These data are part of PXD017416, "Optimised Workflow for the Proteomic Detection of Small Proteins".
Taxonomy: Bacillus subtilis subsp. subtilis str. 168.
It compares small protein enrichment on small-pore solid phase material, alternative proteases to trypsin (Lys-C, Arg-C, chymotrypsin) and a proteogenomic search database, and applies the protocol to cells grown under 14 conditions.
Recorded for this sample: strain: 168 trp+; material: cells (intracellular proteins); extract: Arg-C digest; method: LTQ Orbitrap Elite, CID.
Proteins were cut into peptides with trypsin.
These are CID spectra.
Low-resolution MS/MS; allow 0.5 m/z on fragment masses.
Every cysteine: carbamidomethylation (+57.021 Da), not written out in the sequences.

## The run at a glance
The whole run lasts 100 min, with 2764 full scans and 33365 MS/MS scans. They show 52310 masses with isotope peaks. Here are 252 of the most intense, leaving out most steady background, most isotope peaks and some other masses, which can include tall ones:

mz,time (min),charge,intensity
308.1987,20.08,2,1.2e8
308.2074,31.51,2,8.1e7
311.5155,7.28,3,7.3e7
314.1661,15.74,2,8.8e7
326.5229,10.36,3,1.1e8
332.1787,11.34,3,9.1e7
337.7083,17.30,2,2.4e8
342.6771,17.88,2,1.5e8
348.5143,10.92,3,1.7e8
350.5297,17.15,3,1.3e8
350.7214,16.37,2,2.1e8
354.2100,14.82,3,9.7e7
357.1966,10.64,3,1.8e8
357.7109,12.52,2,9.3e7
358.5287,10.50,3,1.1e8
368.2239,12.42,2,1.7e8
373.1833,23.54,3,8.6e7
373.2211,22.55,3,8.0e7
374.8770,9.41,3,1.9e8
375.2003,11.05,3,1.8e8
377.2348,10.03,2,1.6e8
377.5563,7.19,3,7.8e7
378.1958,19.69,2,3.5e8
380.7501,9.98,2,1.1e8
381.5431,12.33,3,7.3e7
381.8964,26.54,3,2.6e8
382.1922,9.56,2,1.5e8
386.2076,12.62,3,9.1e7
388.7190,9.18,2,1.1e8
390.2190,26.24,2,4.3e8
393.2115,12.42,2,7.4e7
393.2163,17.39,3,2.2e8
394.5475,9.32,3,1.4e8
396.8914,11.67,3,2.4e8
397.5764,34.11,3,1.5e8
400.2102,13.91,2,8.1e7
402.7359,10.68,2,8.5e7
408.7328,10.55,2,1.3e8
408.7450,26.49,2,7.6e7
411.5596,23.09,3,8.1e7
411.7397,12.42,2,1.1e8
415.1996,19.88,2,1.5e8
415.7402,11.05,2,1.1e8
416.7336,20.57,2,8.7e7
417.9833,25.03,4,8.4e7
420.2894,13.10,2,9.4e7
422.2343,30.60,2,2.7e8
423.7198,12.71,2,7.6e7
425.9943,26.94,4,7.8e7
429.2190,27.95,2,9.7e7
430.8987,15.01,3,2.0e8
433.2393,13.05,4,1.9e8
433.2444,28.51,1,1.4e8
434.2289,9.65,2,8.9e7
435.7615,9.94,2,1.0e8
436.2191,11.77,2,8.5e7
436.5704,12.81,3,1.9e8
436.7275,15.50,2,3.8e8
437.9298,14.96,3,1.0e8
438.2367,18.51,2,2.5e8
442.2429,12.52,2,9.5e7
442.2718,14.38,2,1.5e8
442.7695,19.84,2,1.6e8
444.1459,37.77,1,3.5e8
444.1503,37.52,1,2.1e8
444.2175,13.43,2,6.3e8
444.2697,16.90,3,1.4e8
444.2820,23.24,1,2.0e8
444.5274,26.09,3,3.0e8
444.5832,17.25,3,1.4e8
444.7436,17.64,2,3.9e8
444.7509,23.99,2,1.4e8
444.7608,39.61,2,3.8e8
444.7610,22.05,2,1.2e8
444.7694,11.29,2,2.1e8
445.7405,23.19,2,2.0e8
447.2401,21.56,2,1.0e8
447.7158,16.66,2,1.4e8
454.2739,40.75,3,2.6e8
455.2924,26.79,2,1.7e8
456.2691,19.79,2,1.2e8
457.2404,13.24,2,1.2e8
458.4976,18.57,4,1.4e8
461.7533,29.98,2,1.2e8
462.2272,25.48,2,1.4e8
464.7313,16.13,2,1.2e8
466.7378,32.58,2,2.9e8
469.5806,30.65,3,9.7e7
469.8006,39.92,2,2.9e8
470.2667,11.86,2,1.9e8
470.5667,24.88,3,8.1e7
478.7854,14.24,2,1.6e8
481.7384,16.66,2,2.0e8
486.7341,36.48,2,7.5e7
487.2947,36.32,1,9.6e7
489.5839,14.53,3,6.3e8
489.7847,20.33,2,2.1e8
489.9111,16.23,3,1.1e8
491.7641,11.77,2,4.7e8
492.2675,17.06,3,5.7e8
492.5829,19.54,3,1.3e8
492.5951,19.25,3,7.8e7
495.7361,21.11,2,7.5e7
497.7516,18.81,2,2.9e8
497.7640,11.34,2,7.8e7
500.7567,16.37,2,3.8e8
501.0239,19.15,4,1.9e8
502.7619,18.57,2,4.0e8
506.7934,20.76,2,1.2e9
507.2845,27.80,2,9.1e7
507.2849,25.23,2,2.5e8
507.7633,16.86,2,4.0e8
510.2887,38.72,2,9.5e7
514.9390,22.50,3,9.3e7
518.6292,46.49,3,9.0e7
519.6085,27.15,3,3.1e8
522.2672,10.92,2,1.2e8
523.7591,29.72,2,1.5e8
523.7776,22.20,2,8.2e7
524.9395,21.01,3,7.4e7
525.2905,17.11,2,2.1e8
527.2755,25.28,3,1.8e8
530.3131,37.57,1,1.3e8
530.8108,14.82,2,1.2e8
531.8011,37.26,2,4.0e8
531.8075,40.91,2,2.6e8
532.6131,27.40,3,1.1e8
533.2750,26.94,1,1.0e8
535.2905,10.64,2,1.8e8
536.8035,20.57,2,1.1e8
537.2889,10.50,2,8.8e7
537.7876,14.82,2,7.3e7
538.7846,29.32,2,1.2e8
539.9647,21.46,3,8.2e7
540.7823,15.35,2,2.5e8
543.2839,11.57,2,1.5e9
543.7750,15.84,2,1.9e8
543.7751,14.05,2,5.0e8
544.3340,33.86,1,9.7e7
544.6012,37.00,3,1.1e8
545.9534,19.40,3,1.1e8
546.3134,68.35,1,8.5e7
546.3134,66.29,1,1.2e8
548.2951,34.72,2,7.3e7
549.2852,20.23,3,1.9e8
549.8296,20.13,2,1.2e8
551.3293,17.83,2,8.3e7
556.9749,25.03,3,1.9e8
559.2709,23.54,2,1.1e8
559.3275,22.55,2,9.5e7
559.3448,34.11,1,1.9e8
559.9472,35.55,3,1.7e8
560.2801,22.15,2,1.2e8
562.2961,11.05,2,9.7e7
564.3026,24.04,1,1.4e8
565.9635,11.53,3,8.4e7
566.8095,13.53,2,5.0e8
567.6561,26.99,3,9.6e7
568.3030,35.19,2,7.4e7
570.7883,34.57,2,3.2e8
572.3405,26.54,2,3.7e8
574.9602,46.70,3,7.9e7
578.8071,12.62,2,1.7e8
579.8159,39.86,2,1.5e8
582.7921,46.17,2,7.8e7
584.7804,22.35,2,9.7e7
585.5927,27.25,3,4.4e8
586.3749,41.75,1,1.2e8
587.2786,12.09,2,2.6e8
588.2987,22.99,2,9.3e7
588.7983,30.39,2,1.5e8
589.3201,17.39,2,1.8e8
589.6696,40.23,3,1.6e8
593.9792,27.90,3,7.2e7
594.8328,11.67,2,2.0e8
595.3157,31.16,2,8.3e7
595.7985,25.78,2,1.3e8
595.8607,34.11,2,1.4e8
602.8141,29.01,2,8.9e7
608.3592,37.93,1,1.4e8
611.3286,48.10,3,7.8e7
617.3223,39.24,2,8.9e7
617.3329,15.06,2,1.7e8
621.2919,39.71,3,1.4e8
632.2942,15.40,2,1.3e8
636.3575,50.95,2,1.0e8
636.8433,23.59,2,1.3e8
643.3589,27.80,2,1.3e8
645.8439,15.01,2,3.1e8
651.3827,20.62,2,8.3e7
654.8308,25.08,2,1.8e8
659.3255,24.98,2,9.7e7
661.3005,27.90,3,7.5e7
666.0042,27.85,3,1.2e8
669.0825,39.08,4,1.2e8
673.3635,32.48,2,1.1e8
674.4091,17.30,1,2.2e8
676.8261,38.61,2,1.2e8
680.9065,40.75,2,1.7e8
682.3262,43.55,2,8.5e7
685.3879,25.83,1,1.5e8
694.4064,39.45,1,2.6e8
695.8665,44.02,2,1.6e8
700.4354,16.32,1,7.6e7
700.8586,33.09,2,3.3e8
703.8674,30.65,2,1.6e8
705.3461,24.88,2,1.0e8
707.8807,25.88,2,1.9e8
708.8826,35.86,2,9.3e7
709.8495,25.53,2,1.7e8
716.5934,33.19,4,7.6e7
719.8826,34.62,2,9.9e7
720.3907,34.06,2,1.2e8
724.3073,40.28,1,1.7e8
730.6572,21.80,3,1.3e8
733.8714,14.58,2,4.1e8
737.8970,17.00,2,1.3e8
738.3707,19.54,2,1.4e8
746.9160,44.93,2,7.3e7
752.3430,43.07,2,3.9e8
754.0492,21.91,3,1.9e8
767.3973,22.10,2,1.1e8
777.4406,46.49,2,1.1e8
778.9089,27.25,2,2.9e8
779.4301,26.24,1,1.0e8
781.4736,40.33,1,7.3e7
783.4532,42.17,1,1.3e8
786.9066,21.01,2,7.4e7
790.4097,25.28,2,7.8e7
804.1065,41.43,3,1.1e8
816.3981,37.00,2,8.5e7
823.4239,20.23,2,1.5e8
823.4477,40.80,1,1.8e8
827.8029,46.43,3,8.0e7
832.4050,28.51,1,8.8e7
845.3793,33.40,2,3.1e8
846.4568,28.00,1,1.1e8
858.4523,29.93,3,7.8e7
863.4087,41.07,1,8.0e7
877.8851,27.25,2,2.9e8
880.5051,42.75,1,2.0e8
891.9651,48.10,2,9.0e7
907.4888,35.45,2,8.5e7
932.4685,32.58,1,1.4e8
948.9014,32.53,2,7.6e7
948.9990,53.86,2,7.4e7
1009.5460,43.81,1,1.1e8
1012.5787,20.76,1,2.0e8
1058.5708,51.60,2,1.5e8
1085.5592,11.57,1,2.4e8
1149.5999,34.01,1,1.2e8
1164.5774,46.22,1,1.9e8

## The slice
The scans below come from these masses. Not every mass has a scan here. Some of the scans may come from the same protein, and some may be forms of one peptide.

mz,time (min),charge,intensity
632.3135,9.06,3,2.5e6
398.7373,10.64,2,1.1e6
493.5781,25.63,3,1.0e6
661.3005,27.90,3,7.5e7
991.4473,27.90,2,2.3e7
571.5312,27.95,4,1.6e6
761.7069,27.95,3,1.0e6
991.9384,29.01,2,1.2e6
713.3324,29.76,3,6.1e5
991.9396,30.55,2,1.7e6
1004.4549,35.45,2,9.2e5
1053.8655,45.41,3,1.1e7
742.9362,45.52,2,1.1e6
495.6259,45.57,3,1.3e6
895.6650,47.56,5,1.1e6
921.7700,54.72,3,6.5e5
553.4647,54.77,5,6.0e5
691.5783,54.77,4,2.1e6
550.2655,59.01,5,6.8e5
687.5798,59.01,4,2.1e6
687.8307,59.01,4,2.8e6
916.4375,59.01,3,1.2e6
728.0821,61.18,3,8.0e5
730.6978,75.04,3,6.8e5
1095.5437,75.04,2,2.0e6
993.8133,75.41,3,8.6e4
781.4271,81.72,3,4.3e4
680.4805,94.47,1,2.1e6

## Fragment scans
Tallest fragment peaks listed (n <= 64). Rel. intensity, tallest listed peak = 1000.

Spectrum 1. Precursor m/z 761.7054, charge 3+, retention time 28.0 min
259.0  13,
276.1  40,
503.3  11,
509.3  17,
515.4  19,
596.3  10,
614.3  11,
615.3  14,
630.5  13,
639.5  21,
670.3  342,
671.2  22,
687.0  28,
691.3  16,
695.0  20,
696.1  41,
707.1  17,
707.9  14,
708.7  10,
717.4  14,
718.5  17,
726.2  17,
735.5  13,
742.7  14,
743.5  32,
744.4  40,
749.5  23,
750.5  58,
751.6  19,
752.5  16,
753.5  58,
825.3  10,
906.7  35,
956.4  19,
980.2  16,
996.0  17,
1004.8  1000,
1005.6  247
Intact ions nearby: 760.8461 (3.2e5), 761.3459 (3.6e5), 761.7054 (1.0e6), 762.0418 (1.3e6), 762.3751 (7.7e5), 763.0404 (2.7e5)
Peak labels:
- y(15) 2+, 906.7
- y(17) 3+ or b(17) 3+, 670.3
- y(17) 2+ or b(17) 2+, 1004.8
Plausible peptides:
  FQPVYEQSGLSHDYEKVTR (0.99)
From: 2-oxoglutarate dehydrogenase E1 component (odhA, P23129)

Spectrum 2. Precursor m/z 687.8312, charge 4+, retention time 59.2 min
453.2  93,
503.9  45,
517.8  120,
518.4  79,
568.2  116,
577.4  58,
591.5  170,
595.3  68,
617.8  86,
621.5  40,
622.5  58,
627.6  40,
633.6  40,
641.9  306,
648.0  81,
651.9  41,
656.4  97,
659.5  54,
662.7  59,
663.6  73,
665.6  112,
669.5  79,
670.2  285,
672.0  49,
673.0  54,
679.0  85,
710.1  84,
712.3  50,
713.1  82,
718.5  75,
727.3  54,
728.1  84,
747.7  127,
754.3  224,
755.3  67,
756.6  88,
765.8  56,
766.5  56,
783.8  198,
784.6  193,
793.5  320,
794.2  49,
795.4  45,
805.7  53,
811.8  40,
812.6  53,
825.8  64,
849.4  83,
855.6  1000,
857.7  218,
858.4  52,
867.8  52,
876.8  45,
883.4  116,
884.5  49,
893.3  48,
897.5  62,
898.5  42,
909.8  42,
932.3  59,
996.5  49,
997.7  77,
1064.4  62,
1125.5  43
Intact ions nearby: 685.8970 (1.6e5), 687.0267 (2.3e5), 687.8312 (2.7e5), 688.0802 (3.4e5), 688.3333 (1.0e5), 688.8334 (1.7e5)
Peak labels:
- y(3) +MFR, 453.2
- y(4) +D, 568.2
- y(5) +W, 754.3
- y(6) +E, 883.4
- y(7) +I, 996.5
- y(8) +E, 1125.5
- y(12) 2+, 783.8
- y(13) 2+ +F, 857.7
- y(14) 3+ +H, 617.8
- y(16) 3+ +FE, 710.1
- y(18) 3+ +HL, 793.5
- b(8), 897.5
- b(9) 2+ +H, 517.8
- b(10) 2+ +F, 591.5
- b(11) 2+ +I, 648.0
- b(17) 2+, 997.7
- b(17) 3+, 665.6
- b(13) 2+ or y(17) 3+, 747.7
- y(5) iso1, 755.3
- y(6) iso1, 884.5
- b(8) iso1, 898.5
Plausible peptides:
  ALGEHLFEHFIEAKEIEWDMFR via the M+1 peak (0.99)
From: Glutamine synthetase (glnA, P12425)

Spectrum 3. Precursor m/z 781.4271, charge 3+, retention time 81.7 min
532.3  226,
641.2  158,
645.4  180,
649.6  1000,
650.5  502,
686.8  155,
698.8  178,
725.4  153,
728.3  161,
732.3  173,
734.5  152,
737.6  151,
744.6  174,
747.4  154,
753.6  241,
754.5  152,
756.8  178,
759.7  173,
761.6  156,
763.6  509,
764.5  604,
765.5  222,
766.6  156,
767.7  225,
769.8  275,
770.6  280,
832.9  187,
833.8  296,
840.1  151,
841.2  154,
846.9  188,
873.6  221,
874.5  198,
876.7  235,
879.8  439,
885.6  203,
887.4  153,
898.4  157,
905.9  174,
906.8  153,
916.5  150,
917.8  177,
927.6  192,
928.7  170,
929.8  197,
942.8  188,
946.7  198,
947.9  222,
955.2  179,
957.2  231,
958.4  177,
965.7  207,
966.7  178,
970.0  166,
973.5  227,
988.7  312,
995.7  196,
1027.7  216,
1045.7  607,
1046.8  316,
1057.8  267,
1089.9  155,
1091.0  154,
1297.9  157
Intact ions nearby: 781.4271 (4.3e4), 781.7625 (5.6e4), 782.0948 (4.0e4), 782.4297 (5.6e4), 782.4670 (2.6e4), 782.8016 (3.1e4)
Peak labels:
- y(6), 645.4
- y(8) +DI, 873.6
- y(9) +D, 988.7
- y(12) +PVL, 1297.9
- y(12) 2+, 649.6
- b(9), 946.7
- b(10) +V, 1045.7
- b(10)-H2O, 1027.7
- a(7), 734.5
- b(10) iso1, 1046.8
Plausible peptides:
  FSIEGLDALVPVLDDIIAQSVK (0.90)
From: 2-oxoglutarate dehydrogenase E1 component (odhA, P23129)

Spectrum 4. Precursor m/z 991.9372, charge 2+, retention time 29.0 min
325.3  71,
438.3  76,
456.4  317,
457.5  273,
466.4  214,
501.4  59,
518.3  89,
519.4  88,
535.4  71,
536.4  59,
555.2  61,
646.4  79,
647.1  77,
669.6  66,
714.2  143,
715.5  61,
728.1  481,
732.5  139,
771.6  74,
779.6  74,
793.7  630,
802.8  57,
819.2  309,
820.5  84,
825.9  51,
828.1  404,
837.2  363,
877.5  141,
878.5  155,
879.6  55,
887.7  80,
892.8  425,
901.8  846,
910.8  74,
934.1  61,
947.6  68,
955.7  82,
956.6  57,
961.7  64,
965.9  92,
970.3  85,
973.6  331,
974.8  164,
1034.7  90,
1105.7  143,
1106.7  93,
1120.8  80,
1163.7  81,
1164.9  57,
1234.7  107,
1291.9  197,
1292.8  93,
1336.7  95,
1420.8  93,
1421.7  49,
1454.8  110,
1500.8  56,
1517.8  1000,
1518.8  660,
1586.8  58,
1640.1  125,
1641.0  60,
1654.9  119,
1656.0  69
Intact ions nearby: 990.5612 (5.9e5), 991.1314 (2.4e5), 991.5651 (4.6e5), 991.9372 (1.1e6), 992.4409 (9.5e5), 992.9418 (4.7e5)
Peak labels:
- y(6), 820.5
- y(8) +RE, 1105.7
- y(9) +E, 1234.7
- y(10) +W, 1420.8
- y(11) +P, 1517.8
- y(12) +H, 1654.9
- y(12) 2+, 828.1
- y(13) 2+ +V, 877.5
- b(4), 466.4
- b(7) +PWE, 878.5
- b(8) +R, 1034.7
- b(9) +E, 1163.7
- b(10) +Q, 1291.9
- b(11) +Y, 1454.8
- b(11) 2+, 728.1
- b(12) 2+ +M, 793.7
- b(13) 2+ +S, 837.2
- b(14) 2+ +Q[Deamidated], 901.8
- y(11)-NH3, 1500.8
- y(12)-H2O 2+, 819.2
- b(6)-NH3, 732.5
- a(4), 438.3
- a(5), 535.4
- b(7) iso1, 879.6
- y(8) iso1, 1106.7
- b(10) iso1, 1292.8
- y(10) iso1, 1421.7
- y(11) iso1, 1518.8
Plausible peptides:
  TQVHPWEREQYMSQ[Deamidated]Y (0.55)
  TQVHPWEREQ[Deamidated]YMSQY (0.35)
The doubt is over which residue is modified.
From: Glutamine synthetase (glnA, P12425)

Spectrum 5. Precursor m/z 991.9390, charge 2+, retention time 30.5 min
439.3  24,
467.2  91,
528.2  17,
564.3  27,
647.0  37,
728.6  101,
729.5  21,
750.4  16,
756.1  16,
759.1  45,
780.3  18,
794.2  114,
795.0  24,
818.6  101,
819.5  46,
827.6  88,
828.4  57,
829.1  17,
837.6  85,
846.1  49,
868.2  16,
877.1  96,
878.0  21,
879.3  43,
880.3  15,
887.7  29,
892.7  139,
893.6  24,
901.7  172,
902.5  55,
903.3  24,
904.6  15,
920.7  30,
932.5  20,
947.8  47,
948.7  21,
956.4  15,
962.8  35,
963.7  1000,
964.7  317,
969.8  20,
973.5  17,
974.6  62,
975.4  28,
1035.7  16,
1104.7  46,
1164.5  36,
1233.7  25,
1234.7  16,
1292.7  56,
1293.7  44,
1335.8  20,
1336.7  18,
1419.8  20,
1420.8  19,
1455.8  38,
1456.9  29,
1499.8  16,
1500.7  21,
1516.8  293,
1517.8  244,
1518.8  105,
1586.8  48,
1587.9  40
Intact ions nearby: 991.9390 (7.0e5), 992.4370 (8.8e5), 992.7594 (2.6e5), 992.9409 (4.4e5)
Peak labels:
- y(8), 1104.7
- y(9) +E, 1233.7
- y(10) +W, 1419.8
- y(11) +P, 1516.8
- y(11) 2+, 759.1
- y(12) 2+ +H, 827.6
- y(13) 2+ +V, 877.1
- b(4), 467.2
- b(5) +P, 564.3
- b(7) +WE, 879.3
- b(9) +RE, 1164.5
- b(10) +Q, 1292.7
- b(11) +Y, 1455.8
- b(11) 2+, 728.6
- b(12) +M, 1586.8
- b(12) 2+, 794.2
- b(13) 2+ +S, 837.6
- b(14) 2+ +Q, 901.7
- y(12)-H2O 2+, 818.6
- a(4), 439.3
- b(7) iso1, 880.3
- y(9) iso1, 1234.7
- b(10) iso1, 1293.7
- y(10) iso1, 1420.8
- b(11) iso1, 1456.9
- y(11) iso1, 1517.8
- b(12) iso1, 1587.9
Plausible peptides:
  TQ[Deamidated]VHPWEREQYMSQY (0.95)
From: Glutamine synthetase (glnA, P12425)

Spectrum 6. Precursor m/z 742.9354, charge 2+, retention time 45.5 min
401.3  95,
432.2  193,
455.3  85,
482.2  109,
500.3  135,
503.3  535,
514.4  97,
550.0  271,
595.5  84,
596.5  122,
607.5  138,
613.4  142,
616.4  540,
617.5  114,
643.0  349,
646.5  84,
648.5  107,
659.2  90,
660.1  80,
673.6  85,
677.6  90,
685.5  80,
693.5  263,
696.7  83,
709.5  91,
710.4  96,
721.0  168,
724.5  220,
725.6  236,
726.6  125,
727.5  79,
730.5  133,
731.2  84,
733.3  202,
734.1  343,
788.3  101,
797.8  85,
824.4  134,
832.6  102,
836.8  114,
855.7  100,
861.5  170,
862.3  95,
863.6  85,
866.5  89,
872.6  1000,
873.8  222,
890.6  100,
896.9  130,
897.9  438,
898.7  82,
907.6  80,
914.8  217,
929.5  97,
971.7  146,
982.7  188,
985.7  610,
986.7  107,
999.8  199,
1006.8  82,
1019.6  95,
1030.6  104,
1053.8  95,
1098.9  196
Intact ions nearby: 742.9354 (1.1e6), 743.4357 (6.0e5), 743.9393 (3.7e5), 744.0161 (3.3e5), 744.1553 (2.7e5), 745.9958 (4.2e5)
Peak labels:
- y(4), 432.2
- y(5) +A, 503.3
- y(6) +I, 616.4
- y(8) +QK, 872.6
- y(9) +I, 985.7
- y(10) 2+ +L, 550.0
- y(11) 2+ +D, 607.5
- y(12) 2+ +A, 643.0
- y(13) 2+ +T, 693.5
- b(5), 500.3
- b(6) +I, 613.4
- b(9) +QKI, 982.7
- b(5)-H2O, 482.2
- p-H2O 2+, 734.1
- y(6) iso1, 617.5
- y(8) iso1, 873.8
- y(9) iso1, 986.7
Plausible peptides:
  VTADLIQKIASAVR (0.99)
From: 2-oxoglutarate dehydrogenase E1 component (odhA, P23129)

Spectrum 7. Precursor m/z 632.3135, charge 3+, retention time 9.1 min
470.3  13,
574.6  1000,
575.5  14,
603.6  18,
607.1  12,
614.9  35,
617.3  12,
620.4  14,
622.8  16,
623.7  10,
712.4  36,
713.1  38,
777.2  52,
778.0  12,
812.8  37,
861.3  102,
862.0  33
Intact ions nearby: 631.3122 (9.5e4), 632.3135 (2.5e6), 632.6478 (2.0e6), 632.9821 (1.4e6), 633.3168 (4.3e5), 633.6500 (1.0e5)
Peak labels:
- y(12) 2+, 712.4
- y(13) 2+ +E, 777.2
- y(14) 2+ +A, 812.8
- y(15) 3+ or b(16) 3+, 574.6
- y(15) 2+ or b(16) 2+, 861.3
Plausible peptides:
  SSPAEGDPTVHKKEQER (0.90)
From: 2-oxoglutarate dehydrogenase E1 component (odhA, P23129)

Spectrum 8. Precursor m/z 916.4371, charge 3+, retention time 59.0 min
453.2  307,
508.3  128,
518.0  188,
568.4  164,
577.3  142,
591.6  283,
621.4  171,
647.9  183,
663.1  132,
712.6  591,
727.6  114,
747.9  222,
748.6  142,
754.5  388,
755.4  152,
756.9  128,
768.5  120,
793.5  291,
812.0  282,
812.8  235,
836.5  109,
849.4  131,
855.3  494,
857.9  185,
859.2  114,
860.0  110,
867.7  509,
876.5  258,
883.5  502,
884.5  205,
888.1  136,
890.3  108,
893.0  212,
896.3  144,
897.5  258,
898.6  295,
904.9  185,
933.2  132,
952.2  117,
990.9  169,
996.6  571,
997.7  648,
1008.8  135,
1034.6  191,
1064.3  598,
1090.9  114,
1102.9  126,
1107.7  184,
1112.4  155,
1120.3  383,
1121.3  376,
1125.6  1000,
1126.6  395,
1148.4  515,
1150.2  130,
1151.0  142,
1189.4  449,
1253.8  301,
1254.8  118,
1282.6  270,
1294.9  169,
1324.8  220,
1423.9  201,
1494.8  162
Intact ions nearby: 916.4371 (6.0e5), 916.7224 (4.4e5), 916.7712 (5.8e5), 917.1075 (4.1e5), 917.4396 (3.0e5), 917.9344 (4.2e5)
Peak labels:
- y(3) +MFR, 453.2
- y(4) +D, 568.4
- y(5) +W, 754.5
- y(6) +E, 883.5
- y(7) +I, 996.6
- y(8) +E, 1125.6
- y(10) +AK, 1324.8
- y(10) 2+, 663.1
- y(11) 2+ +E, 727.6
- y(16) 2+, 1064.3
- y(18) 2+ +HL, 1189.4
- y(19) 3+ +E, 836.5
- y(20) 3+ +G, 855.3
- b(5), 508.3
- b(6) +L, 621.4
- b(7) +F, 768.5
- b(8) +E, 897.5
- b(9) +H, 1034.6
- b(9) 2+, 518.0
- b(10) 2+ +F, 591.6
- b(11) +I, 1294.9
- b(11) 2+, 647.9
- b(12) +E, 1423.9
- b(12) 2+, 712.6
- b(13) +A, 1494.8
- b(13) 2+, 747.9
- b(14) 2+ +K, 812.0
- b(15) 2+ +E, 876.5
- b(16) 2+ +I, 933.2
- b(17) 2+ +E, 997.7
- b(18) 2+ +W, 1090.9
- b(19) 2+ +D, 1148.4
- b(15)-H2O 2+, 867.7
- y(9) or y(19) 2+, 1253.8
- y(5) iso1, 755.4
- y(6) iso1, 884.5
- y(8) iso1, 1126.6
Plausible peptides:
  ALGEHLFEHFIEAKEIEWDMFR (0.99)
From: Glutamine synthetase (glnA, P12425)

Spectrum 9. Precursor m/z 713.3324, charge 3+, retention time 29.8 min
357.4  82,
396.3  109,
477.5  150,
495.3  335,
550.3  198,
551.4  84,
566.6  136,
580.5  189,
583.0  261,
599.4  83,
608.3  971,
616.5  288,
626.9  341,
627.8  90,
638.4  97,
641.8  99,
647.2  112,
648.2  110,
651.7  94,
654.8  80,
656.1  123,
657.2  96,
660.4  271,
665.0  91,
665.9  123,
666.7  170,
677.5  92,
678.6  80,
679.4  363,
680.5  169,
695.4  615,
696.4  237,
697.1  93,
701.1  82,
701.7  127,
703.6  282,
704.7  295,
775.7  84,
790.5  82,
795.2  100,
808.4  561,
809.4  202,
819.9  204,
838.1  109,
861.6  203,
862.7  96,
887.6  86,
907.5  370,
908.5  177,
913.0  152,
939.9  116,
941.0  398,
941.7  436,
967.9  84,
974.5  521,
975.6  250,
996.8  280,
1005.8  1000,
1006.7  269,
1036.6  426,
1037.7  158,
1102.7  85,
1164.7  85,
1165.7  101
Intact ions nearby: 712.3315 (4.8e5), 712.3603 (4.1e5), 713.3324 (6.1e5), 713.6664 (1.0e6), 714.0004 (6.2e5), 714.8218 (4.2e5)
Peak labels:
- y(5), 550.3
- y(6) +E, 679.4
- y(7) +E, 808.4
- y(8) +V, 907.5
- y(9) +E, 1036.6
- y(10) +K, 1164.7
- y(10) 2+, 583.0
- y(17) 2+, 941.0
- y(18) 2+ +E, 1005.8
- b(6), 703.6
- b(8) +SA, 861.6
- b(9) +I, 974.5
- b(10) +K, 1102.7
- b(11) 2+ +E, 616.5
- b(14) 2+ +VEE, 795.2
- b(12) 2+ or y(12)-H2O 2+, 665.9
- b(7) or y(7)-H2O, 790.5
- y(5) iso1, 551.4
- y(6) iso1, 680.5
- y(7) iso1, 809.4
- b(8) iso1, 862.7
- y(8) iso1, 908.5
- b(9) iso1, 975.6
- y(9) iso1, 1037.7
Plausible peptides:
  KEGWSDSAIKEVEECGASR (0.99)
From: Aminopyrimidine aminohydrolase (tenA, P25052)

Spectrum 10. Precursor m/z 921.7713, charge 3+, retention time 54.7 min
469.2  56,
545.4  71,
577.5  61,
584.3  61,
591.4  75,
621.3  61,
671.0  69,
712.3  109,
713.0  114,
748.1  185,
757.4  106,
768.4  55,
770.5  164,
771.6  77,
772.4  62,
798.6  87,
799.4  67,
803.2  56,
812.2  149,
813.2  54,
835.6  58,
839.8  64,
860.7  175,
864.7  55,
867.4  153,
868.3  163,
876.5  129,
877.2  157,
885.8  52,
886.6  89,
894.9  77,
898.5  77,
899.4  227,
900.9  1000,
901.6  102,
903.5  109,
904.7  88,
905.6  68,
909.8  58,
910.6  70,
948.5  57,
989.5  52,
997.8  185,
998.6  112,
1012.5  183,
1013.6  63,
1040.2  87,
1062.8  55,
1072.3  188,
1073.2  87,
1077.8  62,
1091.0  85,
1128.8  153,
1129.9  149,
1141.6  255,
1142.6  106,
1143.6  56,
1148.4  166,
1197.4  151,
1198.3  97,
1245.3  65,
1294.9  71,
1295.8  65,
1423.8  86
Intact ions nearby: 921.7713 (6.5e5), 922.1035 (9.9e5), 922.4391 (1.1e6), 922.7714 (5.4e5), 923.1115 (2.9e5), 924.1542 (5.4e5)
Relative to scan 8, the neutral mass is about 16.00 Da heavier. The peaks in common include scan 8's b(12), b(12) 2+, b(13) 2+, b(14) 2+, b(15) 2+, b(17) 2+, b(18) 2+ and b(19) 2+. Shifted by that mass: that scan's y(3) to 469.2, y(4) to 584.3, y(5) to 770.5, y(6) to 899.4, y(7) to 1012.5.
Peak labels:
- y(3) +M[Oxidation]FR, 469.2
- y(4) +D, 584.3
- y(5) +W, 770.5
- y(6) +E, 899.4
- y(7) +I, 1012.5
- y(8) +E, 1141.6
- y(10) 2+ +AK, 671.0
- y(16) 2+, 1072.3
- y(17) 2+ +L, 1128.8
- y(18) 2+ +H, 1197.4
- y(18) 3+, 798.6
- y(20) 3+ +GE, 860.7
- b(6), 621.3
- b(7) +F, 768.4
- b(10) 2+ +EHF, 591.4
- b(11) +I, 1294.9
- b(12) +E, 1423.8
- b(12) 2+, 712.3
- b(13) 2+ +A, 748.1
- b(14) 2+ +K, 812.2
- b(15) 2+ +E, 876.5
- b(17) 2+ +IE, 997.8
- b(18) 2+ +W, 1091.0
- b(19) 2+ +D, 1148.4
- y(5) iso1, 771.6
- y(7) iso1, 1013.6
- y(8) iso1, 1142.6
- b(11) iso1, 1295.8
Plausible peptides:
  ALGEHLFEHFIEAKEIEWDM[Oxidation]FR (0.99)
From: Glutamine synthetase (glnA, P12425)

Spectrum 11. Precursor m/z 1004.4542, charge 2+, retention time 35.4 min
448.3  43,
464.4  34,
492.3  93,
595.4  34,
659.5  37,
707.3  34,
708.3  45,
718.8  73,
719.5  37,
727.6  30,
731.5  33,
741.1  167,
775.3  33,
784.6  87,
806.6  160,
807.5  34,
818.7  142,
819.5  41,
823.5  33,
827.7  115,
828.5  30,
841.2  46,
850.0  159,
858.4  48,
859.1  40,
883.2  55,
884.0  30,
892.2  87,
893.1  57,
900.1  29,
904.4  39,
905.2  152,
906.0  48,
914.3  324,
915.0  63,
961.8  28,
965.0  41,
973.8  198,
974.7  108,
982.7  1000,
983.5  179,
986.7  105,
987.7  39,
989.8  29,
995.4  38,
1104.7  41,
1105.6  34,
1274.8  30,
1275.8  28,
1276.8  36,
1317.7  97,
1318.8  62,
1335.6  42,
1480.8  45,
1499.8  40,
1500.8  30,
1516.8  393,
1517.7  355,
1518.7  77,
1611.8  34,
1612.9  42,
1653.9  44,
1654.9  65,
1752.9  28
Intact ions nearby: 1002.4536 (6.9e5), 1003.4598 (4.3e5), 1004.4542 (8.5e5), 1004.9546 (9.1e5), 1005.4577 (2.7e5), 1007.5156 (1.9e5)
Against scan 5, the neutral mass is about 25.03 Da heavier. Shared peaks include that scan's y(8), y(11) and y(12) 2+. Shifted by that mass, divided by the ion's charge: that scan's b(4) to 492.3, b(7) to 904.4, b(10) to 1317.7, b(11) to 1480.8, b(11) 2+ to 741.1.
Peak labels:
- y(8), 1104.7
- y(11) +PWE, 1516.8
- y(12) +H, 1653.9
- y(12) 2+, 827.7
- y(13) +V, 1752.9
- b(4), 492.3
- b(6) +PW, 775.3
- b(7) +E, 904.4
- b(10) +REQ, 1317.7
- b(11) +Y, 1480.8
- b(11) 2+, 741.1
- b(12) +M, 1611.8
- b(12) 2+, 806.6
- b(13) 2+ +S, 850.0
- b(14) 2+ +Q, 914.3
- y(11)-NH3, 1499.8
- y(12)-H2O 2+, 818.7
- b(14)-H2O 2+, 905.2
- a(4), 464.4
- y(8) iso1, 1105.6
- b(10) iso1, 1318.8
- y(11)-NH3 iso1, 1500.8
- y(11) iso1, 1517.7
- b(12) iso1, 1612.9
Plausible peptides:
  [Delta:H(2)C(2)]-TQVHPWEREQYMSQY (0.80)
From: Glutamine synthetase (glnA, P12425), if the peptide is right

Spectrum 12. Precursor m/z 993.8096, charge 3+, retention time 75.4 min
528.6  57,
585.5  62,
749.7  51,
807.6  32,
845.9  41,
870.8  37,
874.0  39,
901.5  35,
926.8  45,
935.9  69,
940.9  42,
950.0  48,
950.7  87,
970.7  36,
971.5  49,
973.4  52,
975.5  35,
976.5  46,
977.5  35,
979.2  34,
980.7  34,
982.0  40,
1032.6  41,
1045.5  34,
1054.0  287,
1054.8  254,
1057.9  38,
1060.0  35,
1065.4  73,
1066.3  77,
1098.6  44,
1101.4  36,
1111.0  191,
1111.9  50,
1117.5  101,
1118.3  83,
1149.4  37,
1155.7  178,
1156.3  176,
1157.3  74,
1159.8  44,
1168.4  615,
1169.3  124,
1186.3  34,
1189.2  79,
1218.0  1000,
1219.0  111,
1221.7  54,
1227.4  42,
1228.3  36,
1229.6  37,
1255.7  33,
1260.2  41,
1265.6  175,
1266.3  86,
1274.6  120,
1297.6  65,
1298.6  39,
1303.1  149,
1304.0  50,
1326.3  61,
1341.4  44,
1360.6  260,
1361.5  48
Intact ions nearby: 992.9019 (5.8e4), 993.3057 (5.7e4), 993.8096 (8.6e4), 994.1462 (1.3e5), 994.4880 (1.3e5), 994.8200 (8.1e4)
Peak labels: no ion series assigned
Plausible peptides: no peptide assigned

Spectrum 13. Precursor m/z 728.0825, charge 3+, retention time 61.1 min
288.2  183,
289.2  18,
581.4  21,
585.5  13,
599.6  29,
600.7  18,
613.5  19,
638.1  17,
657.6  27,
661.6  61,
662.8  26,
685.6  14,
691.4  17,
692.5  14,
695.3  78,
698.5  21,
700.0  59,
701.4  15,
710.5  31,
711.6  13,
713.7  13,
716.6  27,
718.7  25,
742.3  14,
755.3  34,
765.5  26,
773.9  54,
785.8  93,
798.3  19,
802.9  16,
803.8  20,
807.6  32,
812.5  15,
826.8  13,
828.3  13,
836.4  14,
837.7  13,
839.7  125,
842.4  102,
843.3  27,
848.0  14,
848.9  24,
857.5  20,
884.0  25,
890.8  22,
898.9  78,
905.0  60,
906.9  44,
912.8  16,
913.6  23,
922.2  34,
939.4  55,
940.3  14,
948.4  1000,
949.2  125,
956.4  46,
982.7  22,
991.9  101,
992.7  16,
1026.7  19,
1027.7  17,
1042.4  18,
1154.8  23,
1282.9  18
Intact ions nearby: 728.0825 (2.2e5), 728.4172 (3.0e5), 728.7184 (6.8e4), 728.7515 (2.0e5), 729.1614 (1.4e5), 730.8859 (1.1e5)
Against scan 6, the neutral mass is about 697.37 Da heavier. Recurring here: that scan's b(9). Shifted by that mass, divided by the ion's charge: that scan's y(10) 2+ to 898.9 (y(16) 2+ here), y(12) 2+ to 991.9 (y(18) 2+ here).
Peak labels:
- y(2) +IR, 288.2
- y(12) 2+, 657.6
- y(14) 2+ +QK, 785.8
- y(15) 2+ +I, 842.4
- y(16) 2+ +L, 898.9
- y(16) 3+, 599.6
- y(18) 2+ +AD, 991.9
- y(18) 3+, 661.6
- b(9), 982.7
- b(17) 2+, 890.8
- b(18) 2+ +D, 948.4
Plausible peptides:
  VTADLIQKIASAVRLAEDIR (0.99)
From: 2-oxoglutarate dehydrogenase E1 component (odhA, P23129)

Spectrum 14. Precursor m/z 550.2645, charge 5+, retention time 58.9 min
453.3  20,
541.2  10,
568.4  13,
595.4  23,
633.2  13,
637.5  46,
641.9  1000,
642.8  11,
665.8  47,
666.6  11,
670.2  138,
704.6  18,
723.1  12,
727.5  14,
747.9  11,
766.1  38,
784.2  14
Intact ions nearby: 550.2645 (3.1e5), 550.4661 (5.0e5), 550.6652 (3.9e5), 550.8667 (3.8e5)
Peak labels:
- b(19) 3+, 766.1
Plausible peptides:
  ALGEHLFEHFIEAKEIEWDMFR (0.90)
From: Glutamine synthetase (glnA, P12425)

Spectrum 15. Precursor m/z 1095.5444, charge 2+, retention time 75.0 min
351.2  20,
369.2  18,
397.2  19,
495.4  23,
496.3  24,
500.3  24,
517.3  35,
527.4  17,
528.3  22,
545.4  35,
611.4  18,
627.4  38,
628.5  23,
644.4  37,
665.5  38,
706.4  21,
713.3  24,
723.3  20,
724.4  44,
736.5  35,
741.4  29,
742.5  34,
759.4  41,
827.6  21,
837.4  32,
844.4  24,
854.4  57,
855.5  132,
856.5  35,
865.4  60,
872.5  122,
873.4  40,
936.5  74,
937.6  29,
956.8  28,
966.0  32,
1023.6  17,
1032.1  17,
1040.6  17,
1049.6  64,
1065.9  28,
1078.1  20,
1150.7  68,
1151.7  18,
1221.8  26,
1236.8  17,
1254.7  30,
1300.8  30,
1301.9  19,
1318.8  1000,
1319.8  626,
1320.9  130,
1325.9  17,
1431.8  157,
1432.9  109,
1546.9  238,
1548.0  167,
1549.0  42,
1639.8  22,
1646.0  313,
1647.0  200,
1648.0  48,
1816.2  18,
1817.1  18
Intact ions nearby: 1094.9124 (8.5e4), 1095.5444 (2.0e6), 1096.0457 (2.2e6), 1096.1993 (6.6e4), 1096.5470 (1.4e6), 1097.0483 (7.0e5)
Peak labels:
- y(5), 665.5
- y(6) +A, 736.5
- y(7) +E, 865.4
- y(8) +A, 936.5
- y(9) +L, 1049.6
- y(10) +T, 1150.7
- y(11) +A, 1221.8
- y(12) +P, 1318.8
- y(13) +L, 1431.8
- y(14) +D, 1546.9
- y(15) +V, 1646.0
- b(5), 545.4
- b(6) +V, 644.4
- b(7) +D, 759.4
- b(8) +L, 872.5
- b(10) +PA, 1040.6
- b(12) +TL, 1254.7
- y(12)-H2O, 1300.8
- b(5)-NH3, 528.3
- b(6)-NH3, 627.4
- b(7)-H2O, 741.4
- b(7)-NH3, 742.5
- b(8)-H2O, 854.4
- b(8)-NH3, 855.5
- b(10)-NH3, 1023.6
- b(12)-H2O, 1236.8
- a(5), 517.3
- a(8), 844.4
- b(8)-NH3 iso1, 856.5
- b(8) iso1, 873.4
- y(8) iso1, 937.6
- y(10) iso1, 1151.7
- y(12)-H2O iso1, 1301.9
- y(12) iso1, 1319.8
- y(13) iso1, 1432.9
- y(14) iso1, 1548.0
- y(15) iso1, 1647.0
Plausible peptides:
  MENGIVDLPATLAEALEEFK (0.99)
From: Glutamine synthetase (glnA, P12425)

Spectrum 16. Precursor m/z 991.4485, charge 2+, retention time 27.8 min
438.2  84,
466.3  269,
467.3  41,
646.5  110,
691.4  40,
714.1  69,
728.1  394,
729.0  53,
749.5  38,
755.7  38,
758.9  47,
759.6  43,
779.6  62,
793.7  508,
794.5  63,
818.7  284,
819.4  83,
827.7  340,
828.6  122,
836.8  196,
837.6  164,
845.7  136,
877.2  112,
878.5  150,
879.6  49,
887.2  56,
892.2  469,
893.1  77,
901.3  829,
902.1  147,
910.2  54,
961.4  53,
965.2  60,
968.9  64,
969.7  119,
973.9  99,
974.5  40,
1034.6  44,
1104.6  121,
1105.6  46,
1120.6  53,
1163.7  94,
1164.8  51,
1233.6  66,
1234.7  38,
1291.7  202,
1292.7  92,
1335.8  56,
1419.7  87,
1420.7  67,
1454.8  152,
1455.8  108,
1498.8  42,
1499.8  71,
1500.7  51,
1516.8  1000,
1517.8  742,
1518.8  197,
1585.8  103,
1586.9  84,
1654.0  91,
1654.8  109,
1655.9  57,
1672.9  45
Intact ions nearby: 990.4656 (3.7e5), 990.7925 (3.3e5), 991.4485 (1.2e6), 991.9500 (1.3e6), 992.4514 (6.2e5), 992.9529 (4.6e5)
Against scan 5, the neutral mass is about 0.98 Da lighter. The peaks in common include that scan's b(14) 2+, y(8), y(9), y(10), y(11), y(11) 2+, y(12) 2+ and y(13) 2+.
Peak labels:
- y(5), 691.4
- y(6) +Q, 819.4
- y(8) +RE, 1104.6
- y(9) +E, 1233.6
- y(10) +W, 1419.7
- y(11) +P, 1516.8
- y(11) 2+, 758.9
- y(12) +H, 1654.0
- y(12) 2+, 827.7
- y(13) 2+ +V, 877.2
- b(4), 466.3
- b(6) +PW, 749.5
- b(7) +E, 878.5
- b(8) +R, 1034.6
- b(9) +E, 1163.7
- b(10) +Q, 1291.7
- b(10) 2+, 646.5
- b(11) +Y, 1454.8
- b(11) 2+, 728.1
- b(12) +M, 1585.8
- b(12) 2+, 793.7
- b(13) +S, 1672.9
- b(14) 2+ +Q, 901.3
- y(11)-H2O, 1498.8
- y(11)-NH3, 1499.8
- y(12)-H2O 2+, 818.7
- b(13)-H2O, 1654.8
- b(14)-H2O 2+, 892.2
- a(4), 438.2
- b(4) iso1, 467.3
- b(7) iso1, 879.6
- y(8) iso1, 1105.6
- b(9) iso1, 1164.8
- y(9) iso1, 1234.7
- b(10) iso1, 1292.7
- y(10) iso1, 1420.7
- b(11) iso1, 1455.8
- y(11)-NH3 iso1, 1500.7
- y(11) iso1, 1517.8
- b(12) iso1, 1586.9
Plausible peptides:
  TQVHPWEREQYMSQY (0.99)
From: Glutamine synthetase (glnA, P12425)

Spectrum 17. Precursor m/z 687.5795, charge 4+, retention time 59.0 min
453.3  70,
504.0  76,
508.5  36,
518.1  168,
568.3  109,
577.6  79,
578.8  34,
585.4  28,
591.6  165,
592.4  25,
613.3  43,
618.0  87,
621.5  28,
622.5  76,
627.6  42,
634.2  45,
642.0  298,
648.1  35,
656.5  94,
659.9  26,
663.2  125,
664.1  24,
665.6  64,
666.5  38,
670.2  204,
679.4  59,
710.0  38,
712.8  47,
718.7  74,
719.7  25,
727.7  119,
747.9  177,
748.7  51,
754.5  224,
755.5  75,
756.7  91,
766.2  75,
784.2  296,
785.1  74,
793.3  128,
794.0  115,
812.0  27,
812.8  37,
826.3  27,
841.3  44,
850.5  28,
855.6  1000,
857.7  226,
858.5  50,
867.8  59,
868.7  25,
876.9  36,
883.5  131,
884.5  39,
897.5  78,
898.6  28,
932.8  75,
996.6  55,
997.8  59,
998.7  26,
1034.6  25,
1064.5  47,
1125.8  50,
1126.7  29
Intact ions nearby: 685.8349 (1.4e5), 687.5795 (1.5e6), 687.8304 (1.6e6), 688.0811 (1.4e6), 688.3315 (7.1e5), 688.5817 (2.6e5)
Same neutral mass as scan 8, in a different charge state and at about the same time. Recurring here: that scan's b(9) 2+, b(10) 2+, y(3), y(4), y(5), y(6), y(7) and y(10) 2+.
Peak labels:
- y(3) +MFR, 453.3
- y(4) +D, 568.3
- y(5) +W, 754.5
- y(6) +E, 883.5
- y(7) +I, 996.6
- y(10) 2+ +AKE, 663.2
- y(12) 2+ +IE, 784.2
- y(13) 2+ +F, 857.7
- y(14) 3+ +H, 618.0
- y(18) 3+, 793.3
- b(5), 508.5
- b(6) +L, 621.5
- b(8) +FE, 897.5
- b(9) +H, 1034.6
- b(9) 2+, 518.1
- b(10) 2+ +F, 591.6
- y(11) 2+ or b(18) 3+, 727.7
- y(5) iso1, 755.5
- y(6) iso1, 884.5
- b(8) iso1, 898.6
Plausible peptides:
  ALGEHLFEHFIEAKEIEWDMFR (0.99)
From: Glutamine synthetase (glnA, P12425)

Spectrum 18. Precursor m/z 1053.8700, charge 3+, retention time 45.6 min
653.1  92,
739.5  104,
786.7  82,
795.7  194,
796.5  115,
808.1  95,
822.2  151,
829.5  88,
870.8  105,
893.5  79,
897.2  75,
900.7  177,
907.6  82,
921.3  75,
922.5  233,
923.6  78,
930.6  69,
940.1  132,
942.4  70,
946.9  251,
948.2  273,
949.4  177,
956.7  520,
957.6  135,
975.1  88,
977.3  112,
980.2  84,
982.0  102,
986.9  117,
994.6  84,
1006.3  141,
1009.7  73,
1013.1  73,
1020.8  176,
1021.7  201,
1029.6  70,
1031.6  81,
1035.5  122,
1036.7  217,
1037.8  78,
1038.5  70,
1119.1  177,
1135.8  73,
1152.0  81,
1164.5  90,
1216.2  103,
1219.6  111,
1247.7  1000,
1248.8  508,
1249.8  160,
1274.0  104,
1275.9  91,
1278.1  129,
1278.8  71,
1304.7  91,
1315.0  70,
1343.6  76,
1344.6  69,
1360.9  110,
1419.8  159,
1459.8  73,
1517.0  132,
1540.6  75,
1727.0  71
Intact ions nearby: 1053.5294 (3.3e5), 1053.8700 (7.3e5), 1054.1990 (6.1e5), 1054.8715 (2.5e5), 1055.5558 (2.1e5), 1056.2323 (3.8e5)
Peak labels:
- y(8), 922.5
- y(11) +PID, 1247.7
- y(12) +I, 1360.9
- y(13) +V, 1459.8
- y(14) +G, 1517.0
- y(16) +PI, 1727.0
- y(23) 2+, 1278.1
- y(26) 2+ +PAD, 1419.8
- y(26) 3+, 946.9
- b(12), 1304.7
- b(12) 2+, 653.1
- b(17) 2+, 900.7
- b(18) 2+ +I, 956.7
- b(23) 2+, 1219.6
- b(18)-H2O 2+, 948.2
- y(8) iso1, 923.6
- y(11) iso1, 1248.8
Plausible peptides:
  GYTPADANKRDDQ[Deamidated]PIGVIPIDSIYTPVSR (0.55)
  GYTPADAN[Deamidated]KRDDQPIGVIPIDSIYTPVSR (0.25)
The doubt is over which residue is modified.
From: DNA-directed RNA polymerase subunit alpha (rpoA, P20429), if the peptide is right

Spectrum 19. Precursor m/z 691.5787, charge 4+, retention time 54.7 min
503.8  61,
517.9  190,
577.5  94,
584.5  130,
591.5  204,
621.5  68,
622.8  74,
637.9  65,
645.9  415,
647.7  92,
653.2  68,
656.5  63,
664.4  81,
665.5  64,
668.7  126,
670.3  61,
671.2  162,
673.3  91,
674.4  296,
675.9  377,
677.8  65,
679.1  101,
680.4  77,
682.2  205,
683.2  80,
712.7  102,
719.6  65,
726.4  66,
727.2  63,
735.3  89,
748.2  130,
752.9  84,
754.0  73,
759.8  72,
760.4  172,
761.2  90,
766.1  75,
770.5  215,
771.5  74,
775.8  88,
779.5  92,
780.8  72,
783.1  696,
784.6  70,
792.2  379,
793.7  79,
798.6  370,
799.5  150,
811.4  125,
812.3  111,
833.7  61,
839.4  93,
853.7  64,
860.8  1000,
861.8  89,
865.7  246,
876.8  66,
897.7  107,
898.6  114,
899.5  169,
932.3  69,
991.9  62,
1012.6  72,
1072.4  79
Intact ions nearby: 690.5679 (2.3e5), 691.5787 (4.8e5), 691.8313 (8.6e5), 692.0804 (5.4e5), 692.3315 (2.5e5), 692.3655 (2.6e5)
Same neutral mass as scan 10, at another charge and at about the same time. Recurring here: that scan's y(4), y(5), y(6), y(7), y(10) 2+, y(16) 2+, y(18) 3+ and y(20) 3+.
Peak labels:
- y(4), 584.5
- y(5) +W, 770.5
- y(6) +E, 899.5
- y(7) +I, 1012.6
- y(10) 2+ +AKE, 671.2
- y(12) 2+ +IE, 792.2
- y(13) 2+ +F, 865.7
- y(16) 2+ +FEH, 1072.4
- y(18) 3+ +HL, 798.6
- y(20) 3+ +GE, 860.8
- b(6), 621.5
- b(8) +FE, 897.7
- b(9) 2+ +H, 517.9
- b(10) 2+ +F, 591.5
- b(12) 2+ +IE, 712.7
- b(13) 2+ +A, 748.2
- b(15) 2+ +KE, 876.8
- y(12)-H2O 2+, 783.1
- y(5) iso1, 771.5
Plausible peptides:
  ALGEHLFEHFIEAKEIEWDM[Oxidation]FR (0.99)
From: Glutamine synthetase (glnA, P12425)

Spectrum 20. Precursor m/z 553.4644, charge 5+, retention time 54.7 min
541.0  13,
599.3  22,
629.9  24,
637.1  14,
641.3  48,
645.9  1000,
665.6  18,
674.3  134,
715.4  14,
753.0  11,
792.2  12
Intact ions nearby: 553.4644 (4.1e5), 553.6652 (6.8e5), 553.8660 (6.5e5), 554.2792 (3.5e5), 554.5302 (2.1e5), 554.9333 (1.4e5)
Peak labels: no ion series assigned
Plausible peptides:
  ALGEHLFEHFIEAKEIEWDM[Oxidation]FR (0.55)
From: Glutamine synthetase (glnA, P12425), if the peptide is right

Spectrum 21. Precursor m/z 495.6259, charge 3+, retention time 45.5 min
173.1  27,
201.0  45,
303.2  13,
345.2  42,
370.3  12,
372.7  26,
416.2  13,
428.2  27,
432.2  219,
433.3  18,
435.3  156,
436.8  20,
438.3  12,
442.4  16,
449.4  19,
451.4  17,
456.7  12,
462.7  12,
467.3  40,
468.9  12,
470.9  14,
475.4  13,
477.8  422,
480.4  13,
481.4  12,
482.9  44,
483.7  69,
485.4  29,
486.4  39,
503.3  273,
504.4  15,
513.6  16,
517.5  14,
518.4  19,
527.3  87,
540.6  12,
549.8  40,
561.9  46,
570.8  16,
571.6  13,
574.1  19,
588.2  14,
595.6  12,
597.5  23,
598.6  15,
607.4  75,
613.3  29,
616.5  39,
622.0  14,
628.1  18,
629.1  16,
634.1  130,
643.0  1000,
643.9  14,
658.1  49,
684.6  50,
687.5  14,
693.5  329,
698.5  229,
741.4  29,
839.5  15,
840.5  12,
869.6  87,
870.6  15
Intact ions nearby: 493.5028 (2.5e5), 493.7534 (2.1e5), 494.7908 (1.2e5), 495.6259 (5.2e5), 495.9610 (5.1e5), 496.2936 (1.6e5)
The same neutral mass as scan 6, in a different charge state and at about the same time. The peaks in common include that scan's b(6), y(4), y(5), y(6), y(10) 2+, y(11) 2+, y(12) 2+ and y(13) 2+.
Peak labels:
- y(3) +AVR, 345.2
- y(4) +S, 432.2
- y(5) +A, 503.3
- y(6) +I, 616.5
- y(7) 2+ +K, 372.7
- y(8) 2+ +Q, 436.8
- y(10) 2+ +LI, 549.8
- y(11) 2+ +D, 607.4
- y(12) 2+ +A, 643.0
- y(13) 2+ +T, 693.5
- b(2) +VT, 201.0
- b(6), 613.3
- b(7) +Q, 741.4
- b(8) +K, 869.6
- b(8) 2+, 435.3
- b(10) 2+ +IA, 527.3
- y(12)-H2O 2+, 634.1
- y(13)-H2O 2+, 684.6
- b(9)-H2O 2+, 482.9
- b(11)-H2O 2+, 561.9
- b(12)-H2O 2+, 597.5
- y(4) iso1, 433.3
- y(5) iso1, 504.4
- b(8) iso1, 870.6
Plausible peptides:
  VTADLIQKIASAVR (0.99)
From: 2-oxoglutarate dehydrogenase E1 component (odhA, P23129)

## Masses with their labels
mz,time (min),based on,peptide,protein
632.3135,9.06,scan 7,SSPAEGDPTVHKKEQER,odhA
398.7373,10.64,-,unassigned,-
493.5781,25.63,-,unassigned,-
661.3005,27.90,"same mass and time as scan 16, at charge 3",TQVHPWEREQYMSQY,glnA
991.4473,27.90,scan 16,TQVHPWEREQYMSQY,glnA
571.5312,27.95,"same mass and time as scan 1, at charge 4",FQPVYEQSGLSHDYEKVTR,odhA
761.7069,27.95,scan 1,FQPVYEQSGLSHDYEKVTR,odhA
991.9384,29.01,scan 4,TQVHPWEREQYMSQ[Deamidated]Y (site uncertain),glnA
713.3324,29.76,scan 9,KEGWSDSAIKEVEECGASR,tenA
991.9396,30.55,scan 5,TQ[Deamidated]VHPWEREQYMSQY,glnA
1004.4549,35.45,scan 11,[Delta:H(2)C(2)]-TQVHPWEREQYMSQY (uncertain),"glnA, if the peptide is right"
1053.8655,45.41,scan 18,GYTPADANKRDDQ[Deamidated]PIGVIPIDSIYTPVSR (uncertain),"rpoA, if the peptide is right"
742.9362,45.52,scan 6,VTADLIQKIASAVR,odhA
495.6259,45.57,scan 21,VTADLIQKIASAVR,odhA
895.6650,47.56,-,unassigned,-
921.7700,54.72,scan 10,ALGEHLFEHFIEAKEIEWDM[Oxidation]FR,glnA
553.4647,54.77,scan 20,ALGEHLFEHFIEAKEIEWDM[Oxidation]FR (uncertain),"glnA, if the peptide is right"
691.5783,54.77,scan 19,ALGEHLFEHFIEAKEIEWDM[Oxidation]FR,glnA
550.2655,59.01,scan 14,ALGEHLFEHFIEAKEIEWDMFR,glnA
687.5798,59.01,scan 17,ALGEHLFEHFIEAKEIEWDMFR,glnA
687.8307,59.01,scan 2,ALGEHLFEHFIEAKEIEWDMFR via the M+1 peak,glnA
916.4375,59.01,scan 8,ALGEHLFEHFIEAKEIEWDMFR,glnA
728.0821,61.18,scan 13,VTADLIQKIASAVRLAEDIR,odhA
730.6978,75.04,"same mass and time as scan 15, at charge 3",MENGIVDLPATLAEALEEFK,glnA
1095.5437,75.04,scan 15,MENGIVDLPATLAEALEEFK,glnA
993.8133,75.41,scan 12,unassigned,-
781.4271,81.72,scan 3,FSIEGLDALVPVLDDIIAQSVK,odhA
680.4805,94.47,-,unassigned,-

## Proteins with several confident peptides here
- Scans 1, 3, 6, 7, 13 and 21: 5 peptides of 2-oxoglutarate dehydrogenase E1 component (odhA, P23129). These scans cover residues 67-86, 215-236, 806-824 and 918-934 of its 944 residues.
- Scans 2, 4, 5, 8, 10, 14, 15, 16, 17 and 19: 3 peptides of Glutamine synthetase (glnA, P12425). These scans cover residues 381-400 and 408-444 of its 444 residues. Scans 11 and 20 may belong here too.